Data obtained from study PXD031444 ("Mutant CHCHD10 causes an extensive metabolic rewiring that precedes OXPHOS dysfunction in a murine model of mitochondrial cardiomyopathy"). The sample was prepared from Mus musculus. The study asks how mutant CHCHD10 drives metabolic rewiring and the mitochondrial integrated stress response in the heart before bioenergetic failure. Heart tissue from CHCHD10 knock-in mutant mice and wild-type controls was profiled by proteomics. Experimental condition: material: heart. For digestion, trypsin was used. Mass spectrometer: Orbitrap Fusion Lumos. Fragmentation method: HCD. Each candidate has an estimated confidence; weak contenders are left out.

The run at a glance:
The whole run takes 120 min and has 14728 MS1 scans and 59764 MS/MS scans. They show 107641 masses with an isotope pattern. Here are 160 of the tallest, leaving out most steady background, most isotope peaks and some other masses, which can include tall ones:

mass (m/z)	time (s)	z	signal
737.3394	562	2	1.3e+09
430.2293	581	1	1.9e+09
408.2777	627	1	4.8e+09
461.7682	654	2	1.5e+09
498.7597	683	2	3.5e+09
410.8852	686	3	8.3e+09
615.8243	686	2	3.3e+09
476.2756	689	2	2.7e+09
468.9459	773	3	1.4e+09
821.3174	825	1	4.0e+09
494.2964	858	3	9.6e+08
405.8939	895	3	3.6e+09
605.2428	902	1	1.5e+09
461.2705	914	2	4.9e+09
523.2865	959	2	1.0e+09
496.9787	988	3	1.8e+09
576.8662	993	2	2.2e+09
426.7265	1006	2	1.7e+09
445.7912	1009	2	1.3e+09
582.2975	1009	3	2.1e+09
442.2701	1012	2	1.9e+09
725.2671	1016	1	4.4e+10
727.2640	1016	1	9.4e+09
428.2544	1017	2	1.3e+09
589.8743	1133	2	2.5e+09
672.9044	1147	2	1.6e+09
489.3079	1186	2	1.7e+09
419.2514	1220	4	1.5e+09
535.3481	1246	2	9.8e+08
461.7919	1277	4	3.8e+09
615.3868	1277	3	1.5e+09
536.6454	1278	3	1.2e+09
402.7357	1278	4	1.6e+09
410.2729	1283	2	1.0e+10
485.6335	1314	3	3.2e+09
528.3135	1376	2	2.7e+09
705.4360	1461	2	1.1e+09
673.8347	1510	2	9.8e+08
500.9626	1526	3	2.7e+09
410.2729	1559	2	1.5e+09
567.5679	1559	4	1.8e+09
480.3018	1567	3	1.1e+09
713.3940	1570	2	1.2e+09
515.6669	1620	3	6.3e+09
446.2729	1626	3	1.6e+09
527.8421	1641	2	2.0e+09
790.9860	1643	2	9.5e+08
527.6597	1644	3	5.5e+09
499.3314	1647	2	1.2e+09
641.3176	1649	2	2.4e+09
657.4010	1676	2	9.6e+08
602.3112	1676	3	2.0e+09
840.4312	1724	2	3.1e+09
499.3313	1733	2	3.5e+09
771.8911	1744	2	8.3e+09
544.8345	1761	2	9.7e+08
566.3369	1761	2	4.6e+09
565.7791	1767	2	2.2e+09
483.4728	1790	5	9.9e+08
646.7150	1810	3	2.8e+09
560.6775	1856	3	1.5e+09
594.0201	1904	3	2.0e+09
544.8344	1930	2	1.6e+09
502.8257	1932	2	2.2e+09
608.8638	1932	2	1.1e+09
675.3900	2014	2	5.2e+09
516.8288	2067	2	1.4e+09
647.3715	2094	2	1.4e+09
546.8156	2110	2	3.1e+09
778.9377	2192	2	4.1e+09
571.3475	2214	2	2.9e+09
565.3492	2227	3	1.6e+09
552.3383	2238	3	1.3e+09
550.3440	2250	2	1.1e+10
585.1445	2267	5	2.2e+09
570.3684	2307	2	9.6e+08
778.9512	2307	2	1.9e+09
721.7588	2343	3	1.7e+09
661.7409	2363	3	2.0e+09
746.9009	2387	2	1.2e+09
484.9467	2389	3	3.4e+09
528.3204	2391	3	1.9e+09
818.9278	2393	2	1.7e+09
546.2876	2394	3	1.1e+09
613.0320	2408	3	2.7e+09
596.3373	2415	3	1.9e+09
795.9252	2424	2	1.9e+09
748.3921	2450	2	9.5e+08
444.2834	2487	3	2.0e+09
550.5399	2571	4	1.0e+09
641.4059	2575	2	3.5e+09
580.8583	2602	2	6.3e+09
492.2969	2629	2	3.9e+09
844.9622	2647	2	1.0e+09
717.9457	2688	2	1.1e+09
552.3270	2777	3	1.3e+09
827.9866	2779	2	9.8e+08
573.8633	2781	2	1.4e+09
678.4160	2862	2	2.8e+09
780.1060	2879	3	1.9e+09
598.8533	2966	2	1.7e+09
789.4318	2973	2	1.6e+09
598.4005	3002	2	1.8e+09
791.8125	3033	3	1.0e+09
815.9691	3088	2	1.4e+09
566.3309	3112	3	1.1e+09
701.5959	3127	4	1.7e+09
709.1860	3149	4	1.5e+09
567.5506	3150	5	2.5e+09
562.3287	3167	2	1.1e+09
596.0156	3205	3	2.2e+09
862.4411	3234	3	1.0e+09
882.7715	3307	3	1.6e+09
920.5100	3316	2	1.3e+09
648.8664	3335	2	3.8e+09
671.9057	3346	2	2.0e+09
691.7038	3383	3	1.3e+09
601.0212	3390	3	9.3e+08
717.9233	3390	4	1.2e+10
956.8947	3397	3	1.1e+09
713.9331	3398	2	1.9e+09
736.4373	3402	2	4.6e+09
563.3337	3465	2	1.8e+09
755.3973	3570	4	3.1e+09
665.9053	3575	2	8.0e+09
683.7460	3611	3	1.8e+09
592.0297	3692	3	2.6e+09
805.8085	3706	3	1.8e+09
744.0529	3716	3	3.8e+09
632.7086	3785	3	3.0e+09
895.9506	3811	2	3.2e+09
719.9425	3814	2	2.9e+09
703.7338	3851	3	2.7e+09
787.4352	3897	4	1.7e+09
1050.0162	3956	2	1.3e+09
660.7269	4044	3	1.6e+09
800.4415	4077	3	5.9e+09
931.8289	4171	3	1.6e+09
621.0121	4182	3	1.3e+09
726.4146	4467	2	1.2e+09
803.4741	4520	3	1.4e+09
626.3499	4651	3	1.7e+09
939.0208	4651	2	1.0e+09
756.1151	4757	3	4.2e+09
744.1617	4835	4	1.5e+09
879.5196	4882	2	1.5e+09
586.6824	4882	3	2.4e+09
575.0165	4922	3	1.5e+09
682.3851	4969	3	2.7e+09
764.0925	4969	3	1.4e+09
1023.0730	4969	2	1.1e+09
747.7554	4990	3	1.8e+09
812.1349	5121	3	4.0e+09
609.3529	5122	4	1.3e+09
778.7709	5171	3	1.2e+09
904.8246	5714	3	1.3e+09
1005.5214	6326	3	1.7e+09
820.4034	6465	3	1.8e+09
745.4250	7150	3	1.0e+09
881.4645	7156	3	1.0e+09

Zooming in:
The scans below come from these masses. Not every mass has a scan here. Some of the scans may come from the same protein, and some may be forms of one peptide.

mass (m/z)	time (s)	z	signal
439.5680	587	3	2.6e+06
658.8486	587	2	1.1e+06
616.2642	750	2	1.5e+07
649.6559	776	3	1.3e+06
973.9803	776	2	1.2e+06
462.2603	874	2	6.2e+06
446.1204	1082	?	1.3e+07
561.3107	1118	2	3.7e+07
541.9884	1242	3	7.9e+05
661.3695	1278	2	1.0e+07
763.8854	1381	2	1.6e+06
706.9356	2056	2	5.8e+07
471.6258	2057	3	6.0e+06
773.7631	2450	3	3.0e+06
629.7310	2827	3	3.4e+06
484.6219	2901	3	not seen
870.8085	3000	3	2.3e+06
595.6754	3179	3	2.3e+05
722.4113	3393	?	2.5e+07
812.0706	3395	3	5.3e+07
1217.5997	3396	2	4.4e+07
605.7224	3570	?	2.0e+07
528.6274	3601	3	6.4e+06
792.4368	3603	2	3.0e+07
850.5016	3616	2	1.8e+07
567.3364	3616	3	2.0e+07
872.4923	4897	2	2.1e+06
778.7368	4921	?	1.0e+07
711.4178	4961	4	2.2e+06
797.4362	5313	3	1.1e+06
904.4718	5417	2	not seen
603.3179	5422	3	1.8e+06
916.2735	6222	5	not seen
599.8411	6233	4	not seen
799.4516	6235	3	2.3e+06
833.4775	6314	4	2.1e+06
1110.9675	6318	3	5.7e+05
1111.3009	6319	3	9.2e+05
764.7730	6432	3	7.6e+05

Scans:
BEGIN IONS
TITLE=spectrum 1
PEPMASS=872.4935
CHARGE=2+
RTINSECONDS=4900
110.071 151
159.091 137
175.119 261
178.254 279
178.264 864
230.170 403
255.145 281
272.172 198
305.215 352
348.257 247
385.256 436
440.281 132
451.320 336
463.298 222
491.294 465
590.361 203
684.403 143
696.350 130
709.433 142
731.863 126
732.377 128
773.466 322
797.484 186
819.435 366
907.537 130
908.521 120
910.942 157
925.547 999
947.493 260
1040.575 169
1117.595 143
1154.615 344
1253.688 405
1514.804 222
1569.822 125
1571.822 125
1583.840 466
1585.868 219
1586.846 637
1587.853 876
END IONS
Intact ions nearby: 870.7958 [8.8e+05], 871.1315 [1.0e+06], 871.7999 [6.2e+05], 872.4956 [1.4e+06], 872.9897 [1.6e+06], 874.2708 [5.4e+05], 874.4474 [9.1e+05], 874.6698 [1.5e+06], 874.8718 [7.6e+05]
Possible sequences: {"(tmtpro)-WVNDQLGIELPR": "99%"}
Assigned peaks:
m/z 159.091: imm(W)
m/z 175.119: y_1
m/z 255.145: y_2-NH3
m/z 272.172: y_2
m/z 305.215: intact tag
m/z 385.256: y_3
m/z 463.298: a_1
m/z 491.294: b_1
m/z 590.361: b_2
m/z 684.403: y_6
m/z 797.484: y_7
m/z 819.435: b_4
m/z 907.537: y_8-H2O
m/z 908.521: y_8-NH3
m/z 925.547: y_8
m/z 947.493: b_5
m/z 1040.575: y_9
m/z 1117.595: b_7
m/z 1154.615: y_10
m/z 1253.688: y_11

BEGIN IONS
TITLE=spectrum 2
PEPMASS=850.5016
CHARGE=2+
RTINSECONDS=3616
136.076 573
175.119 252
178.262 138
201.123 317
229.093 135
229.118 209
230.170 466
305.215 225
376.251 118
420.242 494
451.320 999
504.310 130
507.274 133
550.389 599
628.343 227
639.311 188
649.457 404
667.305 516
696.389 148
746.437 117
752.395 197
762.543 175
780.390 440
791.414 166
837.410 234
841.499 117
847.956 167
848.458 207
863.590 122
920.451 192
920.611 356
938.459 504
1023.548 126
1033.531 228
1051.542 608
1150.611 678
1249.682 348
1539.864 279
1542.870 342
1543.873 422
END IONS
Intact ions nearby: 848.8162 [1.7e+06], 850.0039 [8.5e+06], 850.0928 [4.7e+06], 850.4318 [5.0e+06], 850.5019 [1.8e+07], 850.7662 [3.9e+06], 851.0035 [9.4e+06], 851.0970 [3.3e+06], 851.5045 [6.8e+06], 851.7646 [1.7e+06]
Possible sequences: {"(tmtpro)-DSC(cam)IGTLVVK(tmtpro)": "99%"}
Assigned peaks:
m/z 305.215: intact tag
m/z 420.242: b_1
m/z 451.320: y_1
m/z 507.274: b_2
m/z 550.389: y_2
m/z 639.311: a_3
m/z 649.457: y_3
m/z 667.305: b_3
m/z 752.395: a_4
m/z 762.543: y_4
m/z 780.390: b_4
m/z 837.410: b_5
m/z 841.499: parent-H2O++
m/z 863.590: y_5
m/z 920.451: b_6-H2O
m/z 920.611: y_6
m/z 938.459: b_6
m/z 1023.548: a_7
m/z 1033.531: b_7-H2O
m/z 1051.542: b_7
m/z 1150.611: b_8
m/z 1249.682: b_9

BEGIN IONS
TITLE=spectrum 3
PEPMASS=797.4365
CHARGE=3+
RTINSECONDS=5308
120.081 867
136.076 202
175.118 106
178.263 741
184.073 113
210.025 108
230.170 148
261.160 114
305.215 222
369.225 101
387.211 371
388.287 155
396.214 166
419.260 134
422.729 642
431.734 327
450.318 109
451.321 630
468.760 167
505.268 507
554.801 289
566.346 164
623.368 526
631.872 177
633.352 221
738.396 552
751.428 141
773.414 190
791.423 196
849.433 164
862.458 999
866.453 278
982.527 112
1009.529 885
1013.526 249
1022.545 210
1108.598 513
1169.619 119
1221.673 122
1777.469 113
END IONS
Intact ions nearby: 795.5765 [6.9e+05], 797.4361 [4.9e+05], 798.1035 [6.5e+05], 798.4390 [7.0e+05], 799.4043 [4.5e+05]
Possible sequences: {"(tmtpro)-NVDGTAFVIFGVQDGDK(tmtpro)": "99%"}
Assigned peaks:
m/z 120.081: imm(F)
m/z 261.160: IF internal
m/z 305.215: intact tag
m/z 419.260: b_1
m/z 451.321: y_1
m/z 566.346: y_2
m/z 623.368: y_3
m/z 633.352: b_3
m/z 738.396: y_4
m/z 773.414: b_5-H2O
m/z 791.423: b_5
m/z 849.433: y_5-NH3
m/z 862.458: b_6
m/z 866.453: y_5
m/z 1009.529: b_7
m/z 1022.545: y_7
m/z 1108.598: b_8
m/z 1169.619: y_8
m/z 1221.673: b_9

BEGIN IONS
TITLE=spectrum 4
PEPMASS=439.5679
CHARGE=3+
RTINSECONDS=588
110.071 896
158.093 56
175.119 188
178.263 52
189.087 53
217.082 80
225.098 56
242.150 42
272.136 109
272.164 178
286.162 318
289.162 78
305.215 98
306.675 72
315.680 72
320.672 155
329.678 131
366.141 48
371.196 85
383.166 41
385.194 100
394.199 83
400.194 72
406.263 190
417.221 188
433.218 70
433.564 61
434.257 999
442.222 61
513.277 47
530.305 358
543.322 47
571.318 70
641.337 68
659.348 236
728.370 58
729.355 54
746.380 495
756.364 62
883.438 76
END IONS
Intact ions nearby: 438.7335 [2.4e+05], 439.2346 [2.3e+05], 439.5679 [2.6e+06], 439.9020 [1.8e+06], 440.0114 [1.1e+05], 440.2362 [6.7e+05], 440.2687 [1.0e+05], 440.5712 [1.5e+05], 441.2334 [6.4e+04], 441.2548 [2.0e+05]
Possible sequences: {"(tmtpro)-EHSELQNR": "99%"}
Assigned peaks:
m/z 110.071: imm(H)
m/z 158.093: y_1-NH3
m/z 175.119: y_1
m/z 189.087: SE-CO internal
m/z 217.082: SE internal
m/z 225.098: HS internal
m/z 242.150: LQ internal
m/z 272.136: y_2-NH3
m/z 286.162: b_2++
m/z 289.162: y_2
m/z 305.215: intact tag
m/z 320.672: b_3-H2O++
m/z 329.678: b_3++
m/z 371.196: ELQ internal
m/z 385.194: b_4-H2O++
m/z 394.199: b_4++
m/z 400.194: y_3-NH3
m/z 406.263: a_1
m/z 417.221: y_3
m/z 433.218: y_7-H2O++
m/z 433.564: parent-H2O+++
m/z 434.257: b_1
m/z 442.222: y_7++
m/z 513.277: y_4-NH3
m/z 530.305: y_4
m/z 543.322: a_2
m/z 571.318: b_2
m/z 641.337: y_5-H2O
m/z 659.348: y_5
m/z 728.370: y_6-H2O
m/z 729.355: y_6-NH3
m/z 746.380: y_6
m/z 883.438: y_7

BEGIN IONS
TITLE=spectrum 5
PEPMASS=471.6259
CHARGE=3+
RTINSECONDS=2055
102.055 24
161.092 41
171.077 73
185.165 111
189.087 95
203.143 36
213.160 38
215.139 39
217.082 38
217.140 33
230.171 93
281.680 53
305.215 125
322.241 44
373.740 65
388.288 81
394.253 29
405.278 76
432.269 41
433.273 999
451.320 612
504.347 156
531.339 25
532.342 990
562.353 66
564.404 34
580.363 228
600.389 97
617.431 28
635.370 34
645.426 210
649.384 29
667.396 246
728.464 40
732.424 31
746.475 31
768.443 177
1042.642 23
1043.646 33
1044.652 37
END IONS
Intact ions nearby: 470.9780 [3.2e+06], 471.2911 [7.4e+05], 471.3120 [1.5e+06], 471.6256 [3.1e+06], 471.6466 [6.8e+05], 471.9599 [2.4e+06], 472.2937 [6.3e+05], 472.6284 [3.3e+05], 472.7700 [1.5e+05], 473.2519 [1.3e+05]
Possible sequences: {"(tmtpro)-QVLTSEK(tmtpro)": "99%"}
Assigned peaks:
m/z 102.055: imm(E)
m/z 161.092: TS-CO internal
m/z 171.077: TS-H2O internal
m/z 185.165: VL-CO internal
m/z 189.087: TS internal
m/z 213.160: VL internal
m/z 215.139: LT internal
m/z 217.082: SE internal
m/z 281.680: y_2-H2O++
m/z 305.215: intact tag
m/z 405.278: a_1
m/z 433.273: b_1
m/z 451.320: y_1
m/z 504.347: a_2
m/z 532.342: b_2
m/z 562.353: y_2-H2O
m/z 580.363: y_2
m/z 617.431: a_3
m/z 645.426: b_3
m/z 649.384: y_3-H2O
m/z 667.396: y_3
m/z 728.464: b_4-H2O
m/z 746.475: b_4
m/z 768.443: y_4

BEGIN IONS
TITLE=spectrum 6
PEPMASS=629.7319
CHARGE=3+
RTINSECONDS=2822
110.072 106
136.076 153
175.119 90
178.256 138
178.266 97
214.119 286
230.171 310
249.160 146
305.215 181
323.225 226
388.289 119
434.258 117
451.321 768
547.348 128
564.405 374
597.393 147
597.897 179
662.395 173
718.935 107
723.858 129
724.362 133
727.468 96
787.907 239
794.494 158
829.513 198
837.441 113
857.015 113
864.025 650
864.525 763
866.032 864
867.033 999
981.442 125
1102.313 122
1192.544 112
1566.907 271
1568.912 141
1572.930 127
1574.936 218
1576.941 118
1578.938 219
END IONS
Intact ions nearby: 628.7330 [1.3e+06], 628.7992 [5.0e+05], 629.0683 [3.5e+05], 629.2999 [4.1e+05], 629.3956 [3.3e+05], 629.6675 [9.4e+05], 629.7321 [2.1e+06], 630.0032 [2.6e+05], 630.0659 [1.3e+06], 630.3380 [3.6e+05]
Possible sequences: {"(tmtpro)-ENLK(tmtpro)TELK(tmtpro)": "99%"}
Assigned peaks:
m/z 305.215: intact tag
m/z 434.258: b_1
m/z 451.321: y_1
m/z 547.348: b_4++
m/z 564.405: y_2
m/z 662.395: b_6++
m/z 718.935: b_7++
m/z 727.468: y_7++
m/z 794.494: y_4

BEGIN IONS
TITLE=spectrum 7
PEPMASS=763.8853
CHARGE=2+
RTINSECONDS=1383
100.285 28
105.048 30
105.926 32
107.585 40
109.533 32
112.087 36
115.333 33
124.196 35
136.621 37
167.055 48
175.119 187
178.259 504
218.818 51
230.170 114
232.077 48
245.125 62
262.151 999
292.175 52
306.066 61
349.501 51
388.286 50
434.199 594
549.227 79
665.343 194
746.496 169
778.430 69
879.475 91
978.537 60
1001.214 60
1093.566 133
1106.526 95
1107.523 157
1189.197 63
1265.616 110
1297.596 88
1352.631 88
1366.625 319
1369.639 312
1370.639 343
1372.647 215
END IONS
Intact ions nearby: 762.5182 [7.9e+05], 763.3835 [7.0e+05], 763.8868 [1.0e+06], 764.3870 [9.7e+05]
Possible sequences: {"(tmtpro)-GSSELTVDGDSR": "99%"}
Assigned peaks:
m/z 112.087: imm(R-NH3)
m/z 175.119: y_1
m/z 245.125: y_2-NH3
m/z 262.151: y_2
m/z 434.199: y_4
m/z 549.227: y_5
m/z 665.343: b_4
m/z 778.430: b_5
m/z 879.475: b_6
m/z 978.537: b_7
m/z 1093.566: b_8
m/z 1265.616: b_10

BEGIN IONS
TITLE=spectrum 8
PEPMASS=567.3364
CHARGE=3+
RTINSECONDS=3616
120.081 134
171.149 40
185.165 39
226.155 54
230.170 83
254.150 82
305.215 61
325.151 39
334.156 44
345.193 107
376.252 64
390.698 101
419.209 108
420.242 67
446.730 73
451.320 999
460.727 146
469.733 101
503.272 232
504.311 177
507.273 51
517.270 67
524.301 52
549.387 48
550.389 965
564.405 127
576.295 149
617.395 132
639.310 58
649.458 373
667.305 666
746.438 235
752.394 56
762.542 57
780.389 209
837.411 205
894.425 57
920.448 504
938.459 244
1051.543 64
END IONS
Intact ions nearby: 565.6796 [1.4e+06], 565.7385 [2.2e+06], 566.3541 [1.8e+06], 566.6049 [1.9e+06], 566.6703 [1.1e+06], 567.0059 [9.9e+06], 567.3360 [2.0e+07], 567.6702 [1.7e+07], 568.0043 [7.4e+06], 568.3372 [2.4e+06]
Same neutral mass as scan 2, at another charge and at about the same time. Recurring here: scan 2's b_4, b_5, b_6, b_7, y_1, y_2, y_3 and y_4.
Possible sequences: {"(tmtpro)-DSC(cam)IGTLVVK(tmtpro)": "99%"}
Assigned peaks:
m/z 305.215: intact tag
m/z 420.242: b_1
m/z 451.320: y_1
m/z 507.273: b_2
m/z 550.389: y_2
m/z 639.310: a_3
m/z 649.458: y_3
m/z 667.305: b_3
m/z 752.394: a_4
m/z 762.542: y_4
m/z 780.389: b_4
m/z 837.411: b_5
m/z 920.448: b_6-H2O
m/z 938.459: b_6
m/z 1051.543: b_7

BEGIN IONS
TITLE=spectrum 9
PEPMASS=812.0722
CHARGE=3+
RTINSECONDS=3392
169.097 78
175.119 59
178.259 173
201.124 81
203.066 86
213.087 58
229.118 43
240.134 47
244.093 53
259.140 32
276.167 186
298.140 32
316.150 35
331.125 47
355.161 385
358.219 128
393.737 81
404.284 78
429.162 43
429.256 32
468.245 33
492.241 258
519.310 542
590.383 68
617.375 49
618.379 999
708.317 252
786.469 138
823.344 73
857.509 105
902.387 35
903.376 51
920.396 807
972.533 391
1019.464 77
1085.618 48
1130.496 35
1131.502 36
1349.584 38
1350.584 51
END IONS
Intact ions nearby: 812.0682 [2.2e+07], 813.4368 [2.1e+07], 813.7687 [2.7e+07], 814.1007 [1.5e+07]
Possible sequences: {"(tmtpro)-VDVPAADLSDQVPDTDSETR": "99%"}
Assigned peaks:
m/z 169.097: PA internal
m/z 175.119: y_1
m/z 201.124: LS internal
m/z 203.066: SD internal
m/z 213.087: PD internal
m/z 229.118: DL internal
m/z 240.134: PAA internal
m/z 244.093: DQ internal
m/z 259.140: y_2-NH3
m/z 276.167: y_2
m/z 298.140: DLS-H2O internal
m/z 316.150: DLS internal
m/z 331.125: SDQ internal
m/z 355.161: PAAD internal
m/z 404.284: b_1
m/z 429.162: PDTD internal
m/z 468.245: PAADL internal
m/z 492.241: y_4
m/z 519.310: b_2
m/z 590.383: a_3
m/z 618.379: b_3
m/z 708.317: y_6
m/z 786.469: b_5
m/z 823.344: y_7
m/z 857.509: b_6
m/z 902.387: y_8-H2O
m/z 903.376: y_8-NH3
m/z 920.396: y_8
m/z 972.533: b_7
m/z 1019.464: y_9
m/z 1085.618: b_8
m/z 1130.496: y_10-NH3
m/z 1131.502: y_10-NH3 iso1
m/z 1349.584: y_12
m/z 1350.584: y_12 iso1

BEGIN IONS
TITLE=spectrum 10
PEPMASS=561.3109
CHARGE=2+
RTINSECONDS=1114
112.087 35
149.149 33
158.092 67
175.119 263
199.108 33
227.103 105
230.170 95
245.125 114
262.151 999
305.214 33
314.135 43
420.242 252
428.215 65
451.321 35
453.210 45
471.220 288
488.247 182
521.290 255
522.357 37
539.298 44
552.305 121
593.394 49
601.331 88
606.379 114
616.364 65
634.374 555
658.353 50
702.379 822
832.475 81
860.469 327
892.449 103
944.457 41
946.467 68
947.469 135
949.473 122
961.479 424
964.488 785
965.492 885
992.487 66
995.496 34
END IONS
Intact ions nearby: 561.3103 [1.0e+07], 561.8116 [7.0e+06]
Possible sequences: {"(tmtpro)-DTLPESR": "99%"}
Assigned peaks:
m/z 112.087: imm(R-NH3)
m/z 158.092: y_1-NH3
m/z 175.119: y_1
m/z 199.108: PE-CO internal
m/z 227.103: PE internal
m/z 245.125: y_2-NH3
m/z 262.151: y_2
m/z 305.214: intact tag
m/z 314.135: PES internal
m/z 420.242: b_1
m/z 471.220: y_4-NH3
m/z 488.247: y_4
m/z 521.290: b_2
m/z 552.305: parent-H2O++
m/z 601.331: y_5
m/z 606.379: a_3
m/z 616.364: b_3-H2O
m/z 634.374: b_3
m/z 702.379: y_6
m/z 832.475: a_5
m/z 860.469: b_5

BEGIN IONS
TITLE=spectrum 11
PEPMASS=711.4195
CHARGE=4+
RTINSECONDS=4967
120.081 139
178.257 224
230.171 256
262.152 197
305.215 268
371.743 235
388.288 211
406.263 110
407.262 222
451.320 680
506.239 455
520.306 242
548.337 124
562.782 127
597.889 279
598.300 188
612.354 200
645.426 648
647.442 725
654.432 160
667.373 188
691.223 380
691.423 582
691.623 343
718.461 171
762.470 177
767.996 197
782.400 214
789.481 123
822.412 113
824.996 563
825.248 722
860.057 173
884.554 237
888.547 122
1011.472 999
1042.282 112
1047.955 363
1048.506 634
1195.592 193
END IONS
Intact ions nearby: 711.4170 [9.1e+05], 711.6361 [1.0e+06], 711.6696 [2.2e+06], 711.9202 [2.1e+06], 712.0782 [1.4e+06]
Possible sequences: {"(tmtpro)-TNFDNDIALVQLK(tmtpro)DPVK(tmtpro)": "99%"}
Assigned peaks:
m/z 120.081: imm(F)
m/z 305.215: intact tag
m/z 406.263: b_1
m/z 451.320: y_1
m/z 520.306: b_2
m/z 548.337: K(tmtpro)D internal
m/z 597.889: y_5++
m/z 645.426: y_6-H2O++
m/z 647.442: y_3
m/z 654.432: y_6++
m/z 667.373: b_3
m/z 718.461: y_7++
m/z 762.470: y_4
m/z 767.996: y_8++
m/z 782.400: b_4
m/z 789.481: QLK(tmtpro)D internal
m/z 860.057: y_10++
m/z 1011.472: b_6
m/z 1195.592: b_8

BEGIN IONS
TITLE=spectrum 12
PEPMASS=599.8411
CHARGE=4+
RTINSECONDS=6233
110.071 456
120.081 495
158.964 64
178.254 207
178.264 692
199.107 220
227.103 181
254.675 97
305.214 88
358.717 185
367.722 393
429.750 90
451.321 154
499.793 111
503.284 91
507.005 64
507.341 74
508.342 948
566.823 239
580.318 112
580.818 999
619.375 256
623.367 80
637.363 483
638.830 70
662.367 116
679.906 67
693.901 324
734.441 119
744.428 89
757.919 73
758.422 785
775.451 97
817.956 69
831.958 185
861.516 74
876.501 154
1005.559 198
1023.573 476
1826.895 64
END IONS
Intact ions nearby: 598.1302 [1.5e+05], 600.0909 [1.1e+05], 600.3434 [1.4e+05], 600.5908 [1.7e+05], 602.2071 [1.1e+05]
Possible sequences: {"(tmtpro)-VEELTFHLLEFPEGK(tmtpro)": "99%"}
Assigned peaks:
m/z 110.071: imm(H)
m/z 120.081: imm(F)
m/z 199.107: PE-CO internal
m/z 227.103: PE internal
m/z 254.675: y_2++
m/z 305.214: intact tag
m/z 358.717: y_4-H2O++
m/z 367.722: y_4++
m/z 451.321: y_1
m/z 503.284: LLEF internal
m/z 508.342: y_2
m/z 580.818: b_7++
m/z 619.375: y_3-H2O
m/z 637.363: b_8++
m/z 662.367: b_3
m/z 693.901: b_9++
m/z 734.441: y_4
m/z 758.422: b_10++
m/z 775.451: b_4
m/z 831.958: b_11++
m/z 876.501: b_5
m/z 1005.559: b_6-H2O
m/z 1023.573: b_6

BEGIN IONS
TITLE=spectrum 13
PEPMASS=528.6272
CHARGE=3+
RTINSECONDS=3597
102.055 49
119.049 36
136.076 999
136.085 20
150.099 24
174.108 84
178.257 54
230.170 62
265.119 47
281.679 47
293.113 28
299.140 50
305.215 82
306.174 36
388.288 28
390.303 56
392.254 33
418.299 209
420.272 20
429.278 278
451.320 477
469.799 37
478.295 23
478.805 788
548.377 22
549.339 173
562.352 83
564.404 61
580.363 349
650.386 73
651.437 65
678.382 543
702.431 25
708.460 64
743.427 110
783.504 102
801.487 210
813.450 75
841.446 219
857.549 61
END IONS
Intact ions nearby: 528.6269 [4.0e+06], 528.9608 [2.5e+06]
Possible sequences: {"(tmtpro)-IMEYYEK(tmtpro)": "99%"}
Assigned peaks:
m/z 102.055: imm(E)
m/z 136.076: imm(Y)
m/z 265.119: EY-CO internal
m/z 281.679: y_2-H2O++
m/z 293.113: EY internal
m/z 305.215: intact tag
m/z 390.303: a_1
m/z 418.299: b_1
m/z 451.320: y_1
m/z 549.339: b_2
m/z 562.352: y_2-H2O
m/z 580.363: y_2
m/z 650.386: a_3
m/z 678.382: b_3
m/z 743.427: y_3
m/z 813.450: a_4
m/z 841.446: b_4

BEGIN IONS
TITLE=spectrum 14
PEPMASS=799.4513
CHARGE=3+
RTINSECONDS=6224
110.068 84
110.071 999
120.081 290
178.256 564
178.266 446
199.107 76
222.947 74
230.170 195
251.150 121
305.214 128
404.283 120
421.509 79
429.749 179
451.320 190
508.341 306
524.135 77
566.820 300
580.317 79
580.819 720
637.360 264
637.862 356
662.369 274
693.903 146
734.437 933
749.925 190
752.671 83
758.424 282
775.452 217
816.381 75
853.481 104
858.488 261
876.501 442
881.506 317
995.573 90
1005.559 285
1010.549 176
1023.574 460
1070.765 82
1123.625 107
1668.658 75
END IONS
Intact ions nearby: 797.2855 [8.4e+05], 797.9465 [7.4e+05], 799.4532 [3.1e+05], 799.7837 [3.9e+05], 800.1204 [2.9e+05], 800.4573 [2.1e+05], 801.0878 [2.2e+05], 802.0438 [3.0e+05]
Same neutral mass as scan 12, at another charge and at about the same time. Shared peaks include scan 12's b_6, b_7++, b_8++, b_9++, b_10++, y_1, y_2 and y_4.
Possible sequences: {"(tmtpro)-VEELTFHLLEFPEGK(tmtpro)": "99%"}
Assigned peaks:
m/z 110.071: imm(H)
m/z 120.081: imm(F)
m/z 251.150: HL internal
m/z 305.214: intact tag
m/z 404.283: b_1
m/z 451.320: y_1
m/z 508.341: y_2
m/z 580.819: b_7++
m/z 637.360: b_8++
m/z 637.862: b_8++ iso1
m/z 662.369: b_3
m/z 693.903: b_9++
m/z 734.437: y_4
m/z 758.424: b_10++
m/z 775.452: b_4
m/z 858.488: b_5-H2O
m/z 876.501: b_5
m/z 881.506: y_5
m/z 995.573: a_6
m/z 1005.559: b_6-H2O
m/z 1010.549: y_6
m/z 1023.574: b_6
m/z 1123.625: y_7

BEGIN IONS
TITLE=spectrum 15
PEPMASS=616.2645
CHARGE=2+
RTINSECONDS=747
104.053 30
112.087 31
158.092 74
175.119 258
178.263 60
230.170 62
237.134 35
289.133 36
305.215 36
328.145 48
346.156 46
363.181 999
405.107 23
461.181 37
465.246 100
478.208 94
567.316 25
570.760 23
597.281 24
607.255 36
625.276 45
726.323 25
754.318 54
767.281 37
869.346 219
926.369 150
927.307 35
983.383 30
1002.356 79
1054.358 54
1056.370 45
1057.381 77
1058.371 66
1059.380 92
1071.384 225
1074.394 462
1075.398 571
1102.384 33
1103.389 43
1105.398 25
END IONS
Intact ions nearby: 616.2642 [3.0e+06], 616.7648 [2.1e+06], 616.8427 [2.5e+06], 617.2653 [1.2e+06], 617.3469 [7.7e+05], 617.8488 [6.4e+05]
Possible sequences: {"(tmtpro)-C(cam)C(cam)EDGMR": "99%"}
Assigned peaks:
m/z 104.053: imm(M)
m/z 112.087: imm(R-NH3)
m/z 158.092: y_1-NH3
m/z 175.119: y_1
m/z 289.133: y_2-NH3
m/z 305.215: intact tag
m/z 346.156: y_3-NH3
m/z 363.181: y_3
m/z 405.107: C(cam)ED internal
m/z 461.181: y_4-NH3
m/z 465.246: b_1
m/z 478.208: y_4
m/z 597.281: a_2
m/z 607.255: y_5
m/z 625.276: b_2
m/z 726.323: a_3
m/z 754.318: b_3
m/z 767.281: y_6
m/z 869.346: b_4
m/z 926.369: b_5

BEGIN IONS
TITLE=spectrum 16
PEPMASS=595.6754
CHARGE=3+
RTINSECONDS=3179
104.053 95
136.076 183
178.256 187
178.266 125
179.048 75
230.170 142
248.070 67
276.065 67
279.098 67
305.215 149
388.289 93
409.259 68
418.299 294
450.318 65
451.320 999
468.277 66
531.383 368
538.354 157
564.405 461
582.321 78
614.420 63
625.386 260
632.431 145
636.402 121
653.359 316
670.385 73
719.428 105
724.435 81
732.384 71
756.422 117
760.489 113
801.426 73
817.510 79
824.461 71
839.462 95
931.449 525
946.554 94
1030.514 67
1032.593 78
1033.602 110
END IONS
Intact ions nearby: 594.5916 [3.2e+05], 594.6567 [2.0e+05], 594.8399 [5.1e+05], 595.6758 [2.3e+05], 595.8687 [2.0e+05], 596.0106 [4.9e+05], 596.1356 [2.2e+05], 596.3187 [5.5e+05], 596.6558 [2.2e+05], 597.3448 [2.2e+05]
Possible sequences: {"(tmtpro)-LITQGEN(deam)C(cam)IK(tmtpro)": "90%"}
Assigned peaks:
m/z 248.070: N(deam)C(cam)-CO internal
m/z 276.065: N(deam)C(cam) internal
m/z 305.215: intact tag
m/z 418.299: b_1
m/z 451.320: y_1
m/z 531.383: b_2
m/z 564.405: y_2
m/z 614.420: b_3-H2O
m/z 632.431: b_3
m/z 724.435: y_3
m/z 760.489: b_4
m/z 817.510: b_5
m/z 839.462: y_4
m/z 946.554: b_6

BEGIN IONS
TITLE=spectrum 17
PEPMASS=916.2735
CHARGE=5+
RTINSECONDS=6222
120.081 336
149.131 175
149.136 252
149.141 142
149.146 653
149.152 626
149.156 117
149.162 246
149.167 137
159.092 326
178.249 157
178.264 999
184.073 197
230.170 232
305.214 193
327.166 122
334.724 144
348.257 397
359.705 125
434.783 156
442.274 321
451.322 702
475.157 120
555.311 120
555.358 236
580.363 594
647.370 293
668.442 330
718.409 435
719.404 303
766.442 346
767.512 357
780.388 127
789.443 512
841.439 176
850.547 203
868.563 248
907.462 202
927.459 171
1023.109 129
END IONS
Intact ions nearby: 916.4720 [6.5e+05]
Possible sequences: {"(tmtpro)-HLIVTPAGC(cam)GEQNMIGMTPTVIAVHYLDQTEQWEK(tmtpro) via the M+2 peak": "70%", "(tmtpro)-HLIVTPAGC(cam)GEQNMIGMTPTVIAVHYLDQTEQ(deam)WEK(tmtpro) via the M+1 peak": "5%", "(tmtpro)-HLIVTPAGC(cam)GEQNMIGMTPTVIAVHYLDQ(deam)TEQWEK(tmtpro) via the M+1 peak": "5%"}
The 1 Da shift has two readings: isotope or deamidation.
Assigned peaks for the leading candidate:
m/z 159.092: imm(W)
m/z 305.214: intact tag
m/z 327.166: TPAG internal
m/z 334.724: b_3++
m/z 434.783: b_5++
m/z 442.274: b_1
m/z 451.322: y_1
m/z 555.358: b_2
m/z 580.363: y_2
m/z 668.442: b_3
m/z 766.442: y_3
m/z 767.512: b_4
m/z 841.439: b_13++
m/z 850.547: b_5-H2O
m/z 868.563: b_5

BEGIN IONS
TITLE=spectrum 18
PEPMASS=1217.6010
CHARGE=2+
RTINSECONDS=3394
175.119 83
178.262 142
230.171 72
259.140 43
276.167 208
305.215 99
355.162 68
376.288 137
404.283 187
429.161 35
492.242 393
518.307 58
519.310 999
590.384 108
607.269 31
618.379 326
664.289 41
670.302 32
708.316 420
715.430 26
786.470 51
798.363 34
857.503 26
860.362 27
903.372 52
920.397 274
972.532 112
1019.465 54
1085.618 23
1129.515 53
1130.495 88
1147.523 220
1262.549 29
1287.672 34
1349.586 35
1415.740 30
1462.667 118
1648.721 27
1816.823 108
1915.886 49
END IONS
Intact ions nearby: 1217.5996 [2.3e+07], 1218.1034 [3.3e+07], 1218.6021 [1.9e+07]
Same neutral mass as scan 9, in a different charge state and at about the same time. Shared peaks include that scan's b_8, y_1, y_2, y_4, y_6, y_8, y_9 and y_12.
Possible sequences: {"(tmtpro)-VDVPAADLSDQVPDTDSETR": "99%"}
Assigned peaks:
m/z 175.119: y_1
m/z 259.140: y_2-NH3
m/z 276.167: y_2
m/z 305.215: intact tag
m/z 355.162: PAAD internal
m/z 376.288: a_1
m/z 404.283: b_1
m/z 429.161: PDTD internal
m/z 492.242: y_4
m/z 519.310: b_2
m/z 590.384: a_3
m/z 607.269: y_5
m/z 618.379: b_3
m/z 708.316: y_6
m/z 715.430: b_4
m/z 786.470: b_5
m/z 857.503: b_6
m/z 903.372: y_8-NH3
m/z 920.397: y_8
m/z 972.532: b_7
m/z 1019.465: y_9
m/z 1085.618: b_8
m/z 1129.515: y_10-H2O
m/z 1130.495: y_10-NH3
m/z 1147.523: y_10
m/z 1262.549: y_11
m/z 1287.672: b_10
m/z 1349.586: y_12
m/z 1415.740: b_11
m/z 1462.667: y_13
m/z 1648.721: y_15
m/z 1816.823: y_17
m/z 1915.886: y_18

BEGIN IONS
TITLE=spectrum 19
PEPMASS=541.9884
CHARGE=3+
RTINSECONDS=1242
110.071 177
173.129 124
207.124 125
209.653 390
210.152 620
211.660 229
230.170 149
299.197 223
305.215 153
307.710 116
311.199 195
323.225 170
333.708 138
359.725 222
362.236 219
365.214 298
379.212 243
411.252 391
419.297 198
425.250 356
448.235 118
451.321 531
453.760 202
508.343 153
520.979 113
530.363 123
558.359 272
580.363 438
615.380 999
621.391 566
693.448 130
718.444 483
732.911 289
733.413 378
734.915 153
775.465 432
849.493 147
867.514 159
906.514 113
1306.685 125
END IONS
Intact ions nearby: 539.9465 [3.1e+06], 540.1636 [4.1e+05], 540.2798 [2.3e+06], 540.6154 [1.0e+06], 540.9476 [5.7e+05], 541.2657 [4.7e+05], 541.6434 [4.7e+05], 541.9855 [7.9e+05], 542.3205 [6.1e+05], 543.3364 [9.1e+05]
Possible sequences: {"(tmtpro)-GPVGPHGPP(ox)GK(tmtpro)": "90%"}
Assigned peaks:
m/z 110.071: imm(H)
m/z 305.215: intact tag
m/z 311.199: y_3++
m/z 359.725: y_4++
m/z 362.236: b_1
m/z 425.250: b_6++
m/z 451.321: y_1
m/z 453.760: b_7++
m/z 508.343: y_2
m/z 530.363: a_3
m/z 558.359: b_3
m/z 615.380: b_4
m/z 621.391: y_3
m/z 718.444: y_4
m/z 775.465: y_5
m/z 849.493: b_6
m/z 906.514: b_7

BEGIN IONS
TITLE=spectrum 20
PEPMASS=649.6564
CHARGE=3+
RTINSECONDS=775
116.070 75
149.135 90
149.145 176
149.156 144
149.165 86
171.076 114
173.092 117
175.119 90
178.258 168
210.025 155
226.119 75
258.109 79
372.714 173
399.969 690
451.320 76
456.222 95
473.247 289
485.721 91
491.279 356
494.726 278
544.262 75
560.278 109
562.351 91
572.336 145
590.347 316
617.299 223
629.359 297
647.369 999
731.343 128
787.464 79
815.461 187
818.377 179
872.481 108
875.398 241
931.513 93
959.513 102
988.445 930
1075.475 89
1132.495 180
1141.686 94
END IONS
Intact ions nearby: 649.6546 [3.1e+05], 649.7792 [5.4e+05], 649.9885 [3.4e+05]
Possible sequences: {"(tmtpro)-GEVGPAGSP(ox)GSNGSP(ox)GQR": "75%"}
Assigned peaks:
m/z 171.076: P(ox)G internal
m/z 175.119: y_1
m/z 226.119: GPA internal
m/z 258.109: GSP(ox) internal
m/z 456.222: y_4-NH3
m/z 473.247: y_4
m/z 485.721: y_10-H2O++
m/z 491.279: b_2
m/z 494.726: y_10++
m/z 560.278: y_5
m/z 562.351: a_3
m/z 572.336: b_3-H2O
m/z 590.347: b_3
m/z 617.299: y_6
m/z 629.359: b_4-H2O
m/z 647.369: b_4
m/z 731.343: y_7
m/z 787.464: a_6
m/z 815.461: b_6
m/z 818.377: y_8
m/z 872.481: b_7
m/z 875.398: y_9
m/z 931.513: a_8
m/z 959.513: b_8
m/z 988.445: y_10
m/z 1075.475: y_11
m/z 1132.495: y_12

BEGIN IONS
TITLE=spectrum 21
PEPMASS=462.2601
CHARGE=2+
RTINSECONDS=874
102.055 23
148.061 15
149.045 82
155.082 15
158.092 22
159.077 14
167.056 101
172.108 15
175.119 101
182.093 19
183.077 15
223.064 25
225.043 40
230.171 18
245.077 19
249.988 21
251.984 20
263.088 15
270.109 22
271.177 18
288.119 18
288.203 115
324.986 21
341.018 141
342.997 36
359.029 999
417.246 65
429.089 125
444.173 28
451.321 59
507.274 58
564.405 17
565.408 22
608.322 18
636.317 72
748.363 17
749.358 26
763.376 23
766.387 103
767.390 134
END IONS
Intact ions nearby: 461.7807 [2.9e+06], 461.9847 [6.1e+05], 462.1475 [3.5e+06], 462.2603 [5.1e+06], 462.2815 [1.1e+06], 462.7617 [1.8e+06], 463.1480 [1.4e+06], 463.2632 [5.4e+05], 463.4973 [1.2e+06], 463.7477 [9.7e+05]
Possible sequences: unassigned

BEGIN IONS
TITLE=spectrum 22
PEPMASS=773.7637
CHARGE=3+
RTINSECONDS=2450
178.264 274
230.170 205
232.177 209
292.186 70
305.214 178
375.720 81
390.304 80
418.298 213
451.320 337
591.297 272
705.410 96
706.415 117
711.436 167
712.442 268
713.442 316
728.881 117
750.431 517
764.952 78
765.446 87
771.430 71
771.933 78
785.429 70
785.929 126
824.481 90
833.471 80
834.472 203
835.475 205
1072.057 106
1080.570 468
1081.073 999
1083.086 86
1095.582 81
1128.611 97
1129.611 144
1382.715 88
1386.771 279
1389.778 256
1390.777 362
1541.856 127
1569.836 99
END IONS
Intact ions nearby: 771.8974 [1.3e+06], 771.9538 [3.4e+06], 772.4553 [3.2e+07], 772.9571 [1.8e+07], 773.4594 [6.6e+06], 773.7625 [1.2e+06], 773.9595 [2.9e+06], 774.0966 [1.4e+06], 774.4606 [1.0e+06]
Possible sequences: {"(tmtpro)-GPSGFRGPAGPNGIP(ox)GEK(tmtpro)": "40%"}
Assigned peaks:
m/z 305.214: intact tag
m/z 375.720: y_4++
m/z 451.320: y_1
m/z 728.881: b_13++
m/z 750.431: y_4
m/z 785.429: b_14++
m/z 785.929: b_14++ iso1
m/z 1382.715: b_12-NH3
m/z 1541.856: a_14
m/z 1569.836: b_14

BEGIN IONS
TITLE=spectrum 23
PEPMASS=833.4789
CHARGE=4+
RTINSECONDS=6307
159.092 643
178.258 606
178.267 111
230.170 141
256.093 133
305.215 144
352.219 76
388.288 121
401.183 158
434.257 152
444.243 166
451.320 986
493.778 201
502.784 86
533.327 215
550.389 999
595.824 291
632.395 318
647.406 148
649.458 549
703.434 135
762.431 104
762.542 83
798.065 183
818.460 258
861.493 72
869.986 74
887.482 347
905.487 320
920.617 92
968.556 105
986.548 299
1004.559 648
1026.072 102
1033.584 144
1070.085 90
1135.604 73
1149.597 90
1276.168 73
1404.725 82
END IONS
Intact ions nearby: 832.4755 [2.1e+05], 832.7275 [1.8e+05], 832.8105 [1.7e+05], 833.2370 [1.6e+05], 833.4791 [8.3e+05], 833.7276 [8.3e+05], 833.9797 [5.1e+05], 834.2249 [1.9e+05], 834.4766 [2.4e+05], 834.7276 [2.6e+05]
Compared with scan 2, the neutral mass is about 1630.90 Da heavier. The peaks in common include scan 2's y_1, y_2, y_3, y_4 and y_6.
Possible sequences: {"(tmtpro)-EVVADSVWVDVK(tmtpro)DSC(cam)IGTLVVK(tmtpro)": "99%"}
Assigned peaks:
m/z 159.092: imm(W)
m/z 305.215: intact tag
m/z 401.183: WVD internal
m/z 434.257: b_1
m/z 451.320: y_1
m/z 533.327: b_2
m/z 550.389: y_2
m/z 632.395: b_3
m/z 647.406: DVK(tmtpro) internal
m/z 649.458: y_3
m/z 703.434: b_4
m/z 762.431: DVK(tmtpro)D internal
m/z 762.542: y_4
m/z 818.460: b_5
m/z 887.482: b_6-H2O
m/z 905.487: b_6
m/z 920.617: y_6
m/z 968.556: b_12++
m/z 986.548: b_7-H2O
m/z 1004.559: b_7
m/z 1026.072: b_13++
m/z 1149.597: b_15++
m/z 1276.168: b_18-H2O++
m/z 1404.725: b_10

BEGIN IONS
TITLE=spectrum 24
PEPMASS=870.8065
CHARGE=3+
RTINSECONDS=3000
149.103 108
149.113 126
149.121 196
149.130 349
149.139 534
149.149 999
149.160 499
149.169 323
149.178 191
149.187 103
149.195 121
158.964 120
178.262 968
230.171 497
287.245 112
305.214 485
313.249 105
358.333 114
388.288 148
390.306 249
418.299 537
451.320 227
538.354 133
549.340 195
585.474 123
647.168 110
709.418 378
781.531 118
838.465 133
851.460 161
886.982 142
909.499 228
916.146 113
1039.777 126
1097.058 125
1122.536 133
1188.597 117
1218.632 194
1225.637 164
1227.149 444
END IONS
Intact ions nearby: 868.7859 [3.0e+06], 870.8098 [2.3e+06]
Possible sequences: {"(tmtpro)-LMGSNEGEFK(tmtpro)AEGNSK(tmtpro)": "99%"}
Assigned peaks:
m/z 305.214: intact tag
m/z 390.306: a_1
m/z 418.299: b_1
m/z 451.320: y_1
m/z 538.354: y_2
m/z 549.340: b_2
m/z 709.418: y_4
m/z 838.465: y_5
m/z 851.460: b_10++
m/z 886.982: b_11++
m/z 909.499: y_6
m/z 1097.058: y_15++
m/z 1122.536: b_8

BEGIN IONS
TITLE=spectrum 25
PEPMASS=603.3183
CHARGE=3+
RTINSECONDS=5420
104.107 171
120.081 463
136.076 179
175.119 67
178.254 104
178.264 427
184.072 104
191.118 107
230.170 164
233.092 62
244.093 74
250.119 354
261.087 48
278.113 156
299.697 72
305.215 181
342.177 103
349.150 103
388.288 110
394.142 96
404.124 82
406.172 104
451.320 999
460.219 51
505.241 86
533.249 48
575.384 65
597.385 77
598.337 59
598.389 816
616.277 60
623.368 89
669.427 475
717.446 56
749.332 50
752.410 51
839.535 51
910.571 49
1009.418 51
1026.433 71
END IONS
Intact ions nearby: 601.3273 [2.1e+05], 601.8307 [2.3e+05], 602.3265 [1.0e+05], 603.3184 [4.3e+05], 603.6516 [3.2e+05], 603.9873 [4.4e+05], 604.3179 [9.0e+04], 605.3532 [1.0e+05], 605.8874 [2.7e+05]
Possible sequences: {"NYAGVFMDAGLAFK(tmtpro)": "99%"}
Assigned peaks:
m/z 120.081: imm(F)
m/z 136.076: imm(Y)
m/z 244.093: DAG internal
m/z 250.119: a_2
m/z 261.087: b_2-NH3
m/z 278.113: b_2
m/z 299.697: y_2++
m/z 305.215: intact tag
m/z 349.150: b_3
m/z 394.142: FMD internal
m/z 406.172: b_4
m/z 451.320: y_1
m/z 505.241: b_5
m/z 598.389: y_2
m/z 669.427: y_3
m/z 839.535: y_5
m/z 910.571: y_6
m/z 1009.418: b_10-NH3
m/z 1026.433: b_10

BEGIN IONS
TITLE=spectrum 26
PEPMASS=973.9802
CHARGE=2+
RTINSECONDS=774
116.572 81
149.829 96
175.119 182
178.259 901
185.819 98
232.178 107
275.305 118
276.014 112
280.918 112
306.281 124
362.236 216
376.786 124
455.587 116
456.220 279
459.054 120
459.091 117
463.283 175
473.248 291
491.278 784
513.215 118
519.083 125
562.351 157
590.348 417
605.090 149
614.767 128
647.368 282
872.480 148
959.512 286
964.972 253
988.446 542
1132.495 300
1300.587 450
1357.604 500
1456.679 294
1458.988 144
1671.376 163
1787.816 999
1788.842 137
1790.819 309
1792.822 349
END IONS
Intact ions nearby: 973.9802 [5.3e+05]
Possible sequences: {"(tmtpro)-GEVGPAGSP(ox)GSNGSP(ox)GQR": "70%"}
Assigned peaks:
m/z 175.119: y_1
m/z 362.236: b_1
m/z 456.220: y_4-NH3
m/z 463.283: a_2
m/z 473.248: y_4
m/z 491.278: b_2
m/z 562.351: a_3
m/z 590.348: b_3
m/z 647.368: b_4
m/z 872.480: b_7
m/z 959.512: b_8
m/z 964.972: parent-H2O++
m/z 988.446: y_10
m/z 1132.495: y_12
m/z 1300.587: y_14
m/z 1357.604: y_15
m/z 1456.679: y_16

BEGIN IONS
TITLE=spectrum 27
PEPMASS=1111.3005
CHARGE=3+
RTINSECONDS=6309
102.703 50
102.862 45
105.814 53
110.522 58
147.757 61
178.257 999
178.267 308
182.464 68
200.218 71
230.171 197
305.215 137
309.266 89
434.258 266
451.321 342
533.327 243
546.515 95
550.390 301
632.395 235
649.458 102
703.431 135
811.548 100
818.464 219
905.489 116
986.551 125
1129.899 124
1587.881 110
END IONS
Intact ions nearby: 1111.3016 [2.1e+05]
Possible sequences: {"(tmtpro)-EVVADSVWVDVK(tmtpro)DSC(cam)IGTLVVK(tmtpro) via the M+1 peak": "90%"}
Assigned peaks:
m/z 305.215: intact tag
m/z 434.258: b_1
m/z 451.321: y_1
m/z 533.327: b_2
m/z 550.390: y_2
m/z 632.395: b_3
m/z 649.458: y_3
m/z 703.431: b_4
m/z 818.464: b_5
m/z 905.489: b_6
m/z 986.551: b_7-H2O

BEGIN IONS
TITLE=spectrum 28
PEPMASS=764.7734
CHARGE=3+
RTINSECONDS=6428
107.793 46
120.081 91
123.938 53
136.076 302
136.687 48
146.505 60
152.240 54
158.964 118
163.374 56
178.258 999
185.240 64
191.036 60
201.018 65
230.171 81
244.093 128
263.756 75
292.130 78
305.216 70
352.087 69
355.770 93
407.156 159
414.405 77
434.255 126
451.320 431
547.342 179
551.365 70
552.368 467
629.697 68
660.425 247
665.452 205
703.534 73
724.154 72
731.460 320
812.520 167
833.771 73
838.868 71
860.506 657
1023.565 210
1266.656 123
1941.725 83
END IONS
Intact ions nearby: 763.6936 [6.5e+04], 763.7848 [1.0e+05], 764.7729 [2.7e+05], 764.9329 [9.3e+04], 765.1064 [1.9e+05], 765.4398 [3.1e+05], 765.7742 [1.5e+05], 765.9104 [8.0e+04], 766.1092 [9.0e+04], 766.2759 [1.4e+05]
Possible sequences: {"(tmtpro)-ELLAEYQDLTFLTK(tmtpro)": "99%"}
Assigned peaks:
m/z 120.081: imm(F)
m/z 136.076: imm(Y)
m/z 244.093: QD internal
m/z 292.130: YQ internal
m/z 305.216: intact tag
m/z 407.156: YQD internal
m/z 434.255: b_1
m/z 451.320: y_1
m/z 547.342: b_2
m/z 552.368: y_2
m/z 660.425: b_3
m/z 665.452: y_3
m/z 731.460: b_4
m/z 812.520: y_4
m/z 860.506: b_5
m/z 1023.565: b_6
m/z 1266.656: b_8

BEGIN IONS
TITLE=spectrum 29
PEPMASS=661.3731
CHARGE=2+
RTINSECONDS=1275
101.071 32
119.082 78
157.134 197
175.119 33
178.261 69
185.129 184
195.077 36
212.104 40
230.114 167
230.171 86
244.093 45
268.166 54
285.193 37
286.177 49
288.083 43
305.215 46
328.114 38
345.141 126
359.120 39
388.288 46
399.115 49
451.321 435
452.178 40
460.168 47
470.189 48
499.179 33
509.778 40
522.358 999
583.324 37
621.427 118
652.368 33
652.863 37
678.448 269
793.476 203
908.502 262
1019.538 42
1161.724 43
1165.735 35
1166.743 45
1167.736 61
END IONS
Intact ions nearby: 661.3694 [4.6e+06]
Possible sequences: {"ALTQDDGVAK(tmtpro)": "90%"}
Assigned peaks:
m/z 101.071: imm(Q)
m/z 157.134: a_2
m/z 185.129: b_2
m/z 212.104: TQ-H2O internal
m/z 230.114: TQ internal
m/z 244.093: QD internal
m/z 268.166: b_3-H2O
m/z 286.177: b_3
m/z 288.083: DDG internal
m/z 305.215: intact tag
m/z 345.141: TQD internal
m/z 359.120: QDD internal
m/z 451.321: y_1
m/z 460.168: TQDD internal
m/z 509.778: y_7-H2O++
m/z 522.358: y_2
m/z 621.427: y_3
m/z 652.368: parent-H2O++
m/z 678.448: y_4
m/z 793.476: y_5
m/z 908.502: y_6
m/z 1019.538: y_7-NH3

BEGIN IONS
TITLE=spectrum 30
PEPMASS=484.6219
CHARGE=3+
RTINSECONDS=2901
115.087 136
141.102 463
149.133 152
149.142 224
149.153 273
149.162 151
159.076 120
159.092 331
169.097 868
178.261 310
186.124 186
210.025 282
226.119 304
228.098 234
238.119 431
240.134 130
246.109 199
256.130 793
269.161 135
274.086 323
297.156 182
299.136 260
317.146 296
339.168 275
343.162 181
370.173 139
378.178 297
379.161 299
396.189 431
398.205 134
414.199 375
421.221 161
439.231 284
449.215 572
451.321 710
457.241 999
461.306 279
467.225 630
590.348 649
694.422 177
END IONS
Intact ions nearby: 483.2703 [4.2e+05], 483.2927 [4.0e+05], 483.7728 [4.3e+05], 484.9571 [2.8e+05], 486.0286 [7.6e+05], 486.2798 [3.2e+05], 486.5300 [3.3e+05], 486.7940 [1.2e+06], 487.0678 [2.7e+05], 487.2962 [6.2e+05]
Possible sequences: {"(tmtpro)-GVEPAGWK(tmtpro)": "95%"}
Assigned peaks:
m/z 159.092: imm(W)
m/z 451.321: y_1
m/z 461.306: b_2
m/z 590.348: b_3
m/z 694.422: y_3

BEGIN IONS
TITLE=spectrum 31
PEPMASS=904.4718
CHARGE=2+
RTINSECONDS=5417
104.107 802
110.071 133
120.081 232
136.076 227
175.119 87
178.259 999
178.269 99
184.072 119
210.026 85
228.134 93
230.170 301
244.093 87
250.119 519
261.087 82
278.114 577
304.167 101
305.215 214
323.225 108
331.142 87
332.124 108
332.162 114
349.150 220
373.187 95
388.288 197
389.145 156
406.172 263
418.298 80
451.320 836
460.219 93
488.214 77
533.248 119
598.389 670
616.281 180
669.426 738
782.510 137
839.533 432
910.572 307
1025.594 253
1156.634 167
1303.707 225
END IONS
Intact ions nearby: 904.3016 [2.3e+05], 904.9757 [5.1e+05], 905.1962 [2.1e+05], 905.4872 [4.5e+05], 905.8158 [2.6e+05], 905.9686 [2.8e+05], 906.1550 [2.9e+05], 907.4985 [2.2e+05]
The same neutral mass as scan 25, in a different charge state and at about the same time. The peaks in common include scan 25's b_2, b_3, b_4, y_1, y_2, y_3, y_5 and y_6.
Possible sequences: {"NYAGVFMDAGLAFK(tmtpro)": "99%"}
Assigned peaks:
m/z 120.081: imm(F)
m/z 136.076: imm(Y)
m/z 228.134: AGV internal
m/z 244.093: DAG internal
m/z 250.119: a_2
m/z 261.087: b_2-NH3
m/z 278.114: b_2
m/z 304.167: GVF internal
m/z 305.215: intact tag
m/z 331.142: b_3-H2O
m/z 332.124: b_3-NH3
m/z 349.150: b_3
m/z 389.145: b_4-NH3
m/z 406.172: b_4
m/z 451.320: y_1
m/z 488.214: b_5-NH3
m/z 598.389: y_2
m/z 669.426: y_3
m/z 782.510: y_4
m/z 839.533: y_5
m/z 910.572: y_6
m/z 1025.594: y_7
m/z 1156.634: y_8
m/z 1303.707: y_9

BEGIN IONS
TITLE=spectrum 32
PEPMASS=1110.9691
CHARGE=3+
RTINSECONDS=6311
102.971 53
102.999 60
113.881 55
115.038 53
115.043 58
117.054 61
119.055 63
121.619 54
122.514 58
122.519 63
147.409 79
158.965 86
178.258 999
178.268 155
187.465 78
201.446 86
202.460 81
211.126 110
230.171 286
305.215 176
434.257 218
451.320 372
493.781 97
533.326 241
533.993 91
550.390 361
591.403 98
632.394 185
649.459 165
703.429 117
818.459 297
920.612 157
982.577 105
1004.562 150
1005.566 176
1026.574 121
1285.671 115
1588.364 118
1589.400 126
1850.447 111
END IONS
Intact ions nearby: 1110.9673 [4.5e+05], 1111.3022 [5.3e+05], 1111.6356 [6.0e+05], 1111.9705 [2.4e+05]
The same neutral mass as scan 23, in a different charge state and at about the same time. Shared peaks include that scan's b_3, b_4, b_5, b_7, y_1, y_2, y_3 and y_6.
Possible sequences: {"(tmtpro)-EVVADSVWVDVK(tmtpro)DSC(cam)IGTLVVK(tmtpro)": "90%"}
Assigned peaks:
m/z 305.215: intact tag
m/z 434.257: b_1
m/z 451.320: y_1
m/z 533.326: b_2
m/z 550.390: y_2
m/z 632.394: b_3
m/z 649.459: y_3
m/z 703.429: b_4
m/z 818.459: b_5
m/z 920.612: y_6
m/z 1004.562: b_7
m/z 1005.566: b_7 iso1

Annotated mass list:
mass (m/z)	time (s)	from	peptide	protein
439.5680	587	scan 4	(tmtpro)-EHSELQNR	Bcap29
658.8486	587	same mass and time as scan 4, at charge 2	(tmtpro)-EHSELQNR	Bcap29
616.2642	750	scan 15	(tmtpro)-C(cam)C(cam)EDGMR	C3
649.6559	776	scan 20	(tmtpro)-GEVGPAGSP(ox)GSNGSP(ox)GQR (uncertain)	Col3a1, if the peptide is right
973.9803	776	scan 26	(tmtpro)-GEVGPAGSP(ox)GSNGSP(ox)GQR (uncertain)	Col3a1, if the peptide is right
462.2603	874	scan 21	unknown	-
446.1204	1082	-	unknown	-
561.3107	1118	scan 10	(tmtpro)-DTLPESR	C3
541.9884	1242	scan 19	(tmtpro)-GPVGPHGPP(ox)GK(tmtpro)	Col3a1
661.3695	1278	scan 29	ALTQDDGVAK(tmtpro)	C3
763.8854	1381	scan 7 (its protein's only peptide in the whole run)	(tmtpro)-GSSELTVDGDSR	Gatad2a (rests on one peptide)
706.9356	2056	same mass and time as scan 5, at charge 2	(tmtpro)-QVLTSEK(tmtpro)	C3
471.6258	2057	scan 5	(tmtpro)-QVLTSEK(tmtpro)	C3
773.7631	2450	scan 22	(tmtpro)-GPSGFRGPAGPNGIP(ox)GEK(tmtpro) (only a guess)	Col3a1, if the peptide is right
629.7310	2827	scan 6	(tmtpro)-ENLK(tmtpro)TELK(tmtpro)	Bcap29
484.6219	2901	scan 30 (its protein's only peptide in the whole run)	(tmtpro)-GVEPAGWK(tmtpro)	Clec14a (rests on one peptide)
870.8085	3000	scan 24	(tmtpro)-LMGSNEGEFK(tmtpro)AEGNSK(tmtpro)	Col3a1
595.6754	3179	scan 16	(tmtpro)-LITQGEN(deam)C(cam)IK(tmtpro)	C3
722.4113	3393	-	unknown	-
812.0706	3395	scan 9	(tmtpro)-VDVPAADLSDQVPDTDSETR	C3
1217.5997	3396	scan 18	(tmtpro)-VDVPAADLSDQVPDTDSETR	C3
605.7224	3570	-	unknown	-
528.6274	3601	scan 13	(tmtpro)-IMEYYEK(tmtpro)	Atp6v1e1
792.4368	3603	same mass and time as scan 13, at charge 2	(tmtpro)-IMEYYEK(tmtpro)	Atp6v1e1
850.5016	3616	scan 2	(tmtpro)-DSC(cam)IGTLVVK(tmtpro)	C3
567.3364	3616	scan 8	(tmtpro)-DSC(cam)IGTLVVK(tmtpro)	C3
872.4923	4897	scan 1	(tmtpro)-WVNDQLGIELPR	C1s1 (or a close relative)
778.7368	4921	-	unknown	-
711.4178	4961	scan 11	(tmtpro)-TNFDNDIALVQLK(tmtpro)DPVK(tmtpro)	C1s1 (or a close relative)
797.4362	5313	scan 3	(tmtpro)-NVDGTAFVIFGVQDGDK(tmtpro)	C3
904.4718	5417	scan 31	NYAGVFMDAGLAFK(tmtpro)	C3
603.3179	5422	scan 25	NYAGVFMDAGLAFK(tmtpro)	C3
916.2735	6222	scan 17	(tmtpro)-HLIVTPAGC(cam)GEQNMIGMTPTVIAVHYLDQTEQWEK(tmtpro) via the M+2 peak (uncertain)	C3
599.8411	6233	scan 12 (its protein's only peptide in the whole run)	(tmtpro)-VEELTFHLLEFPEGK(tmtpro)	Pnpla8 (rests on one peptide)
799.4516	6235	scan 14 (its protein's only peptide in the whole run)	(tmtpro)-VEELTFHLLEFPEGK(tmtpro)	Pnpla8 (rests on one peptide)
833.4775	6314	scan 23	(tmtpro)-EVVADSVWVDVK(tmtpro)DSC(cam)IGTLVVK(tmtpro)	C3
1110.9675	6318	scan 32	(tmtpro)-EVVADSVWVDVK(tmtpro)DSC(cam)IGTLVVK(tmtpro)	C3
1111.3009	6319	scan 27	(tmtpro)-EVVADSVWVDVK(tmtpro)DSC(cam)IGTLVVK(tmtpro) via the M+1 peak	C3
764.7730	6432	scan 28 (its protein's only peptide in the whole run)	(tmtpro)-ELLAEYQDLTFLTK(tmtpro)	Cib1 (rests on one peptide)

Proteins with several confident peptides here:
- Scans 1 and 11: 2 peptides of Complement C1s-1 subcomponent (C1s1, Q8CG14). These scans cover residues 409-420 and 524-540 of its 688 residues. Each could also come from a close relative.
- Scans 2, 3, 5, 8, 9, 10, 15, 16, 17, 18, 23, 25, 27, 29, 31 and 32: 11 peptides of Complement C3 (C3, P01027). These scans cover residues 68-74, 265-281, 399-408, 429-435, 545-566, 633-646, 693-699, 713-722, 960-979 and 1002-1036 of its 1663 residues.
- Scans 4 and 6: 2 peptides of B-cell receptor-associated protein 29 (Bcap29, Q61334). These scans cover residues 184-191 and 224-231 of its 240 residues.
- Scans 19 and 24: 2 peptides of Collagen alpha-1(III) chain (Col3a1, P08121). These scans cover residues 1139-1149 and 1390-1405 of its 1464 residues. Scans 20, 22 and 26 may belong here too.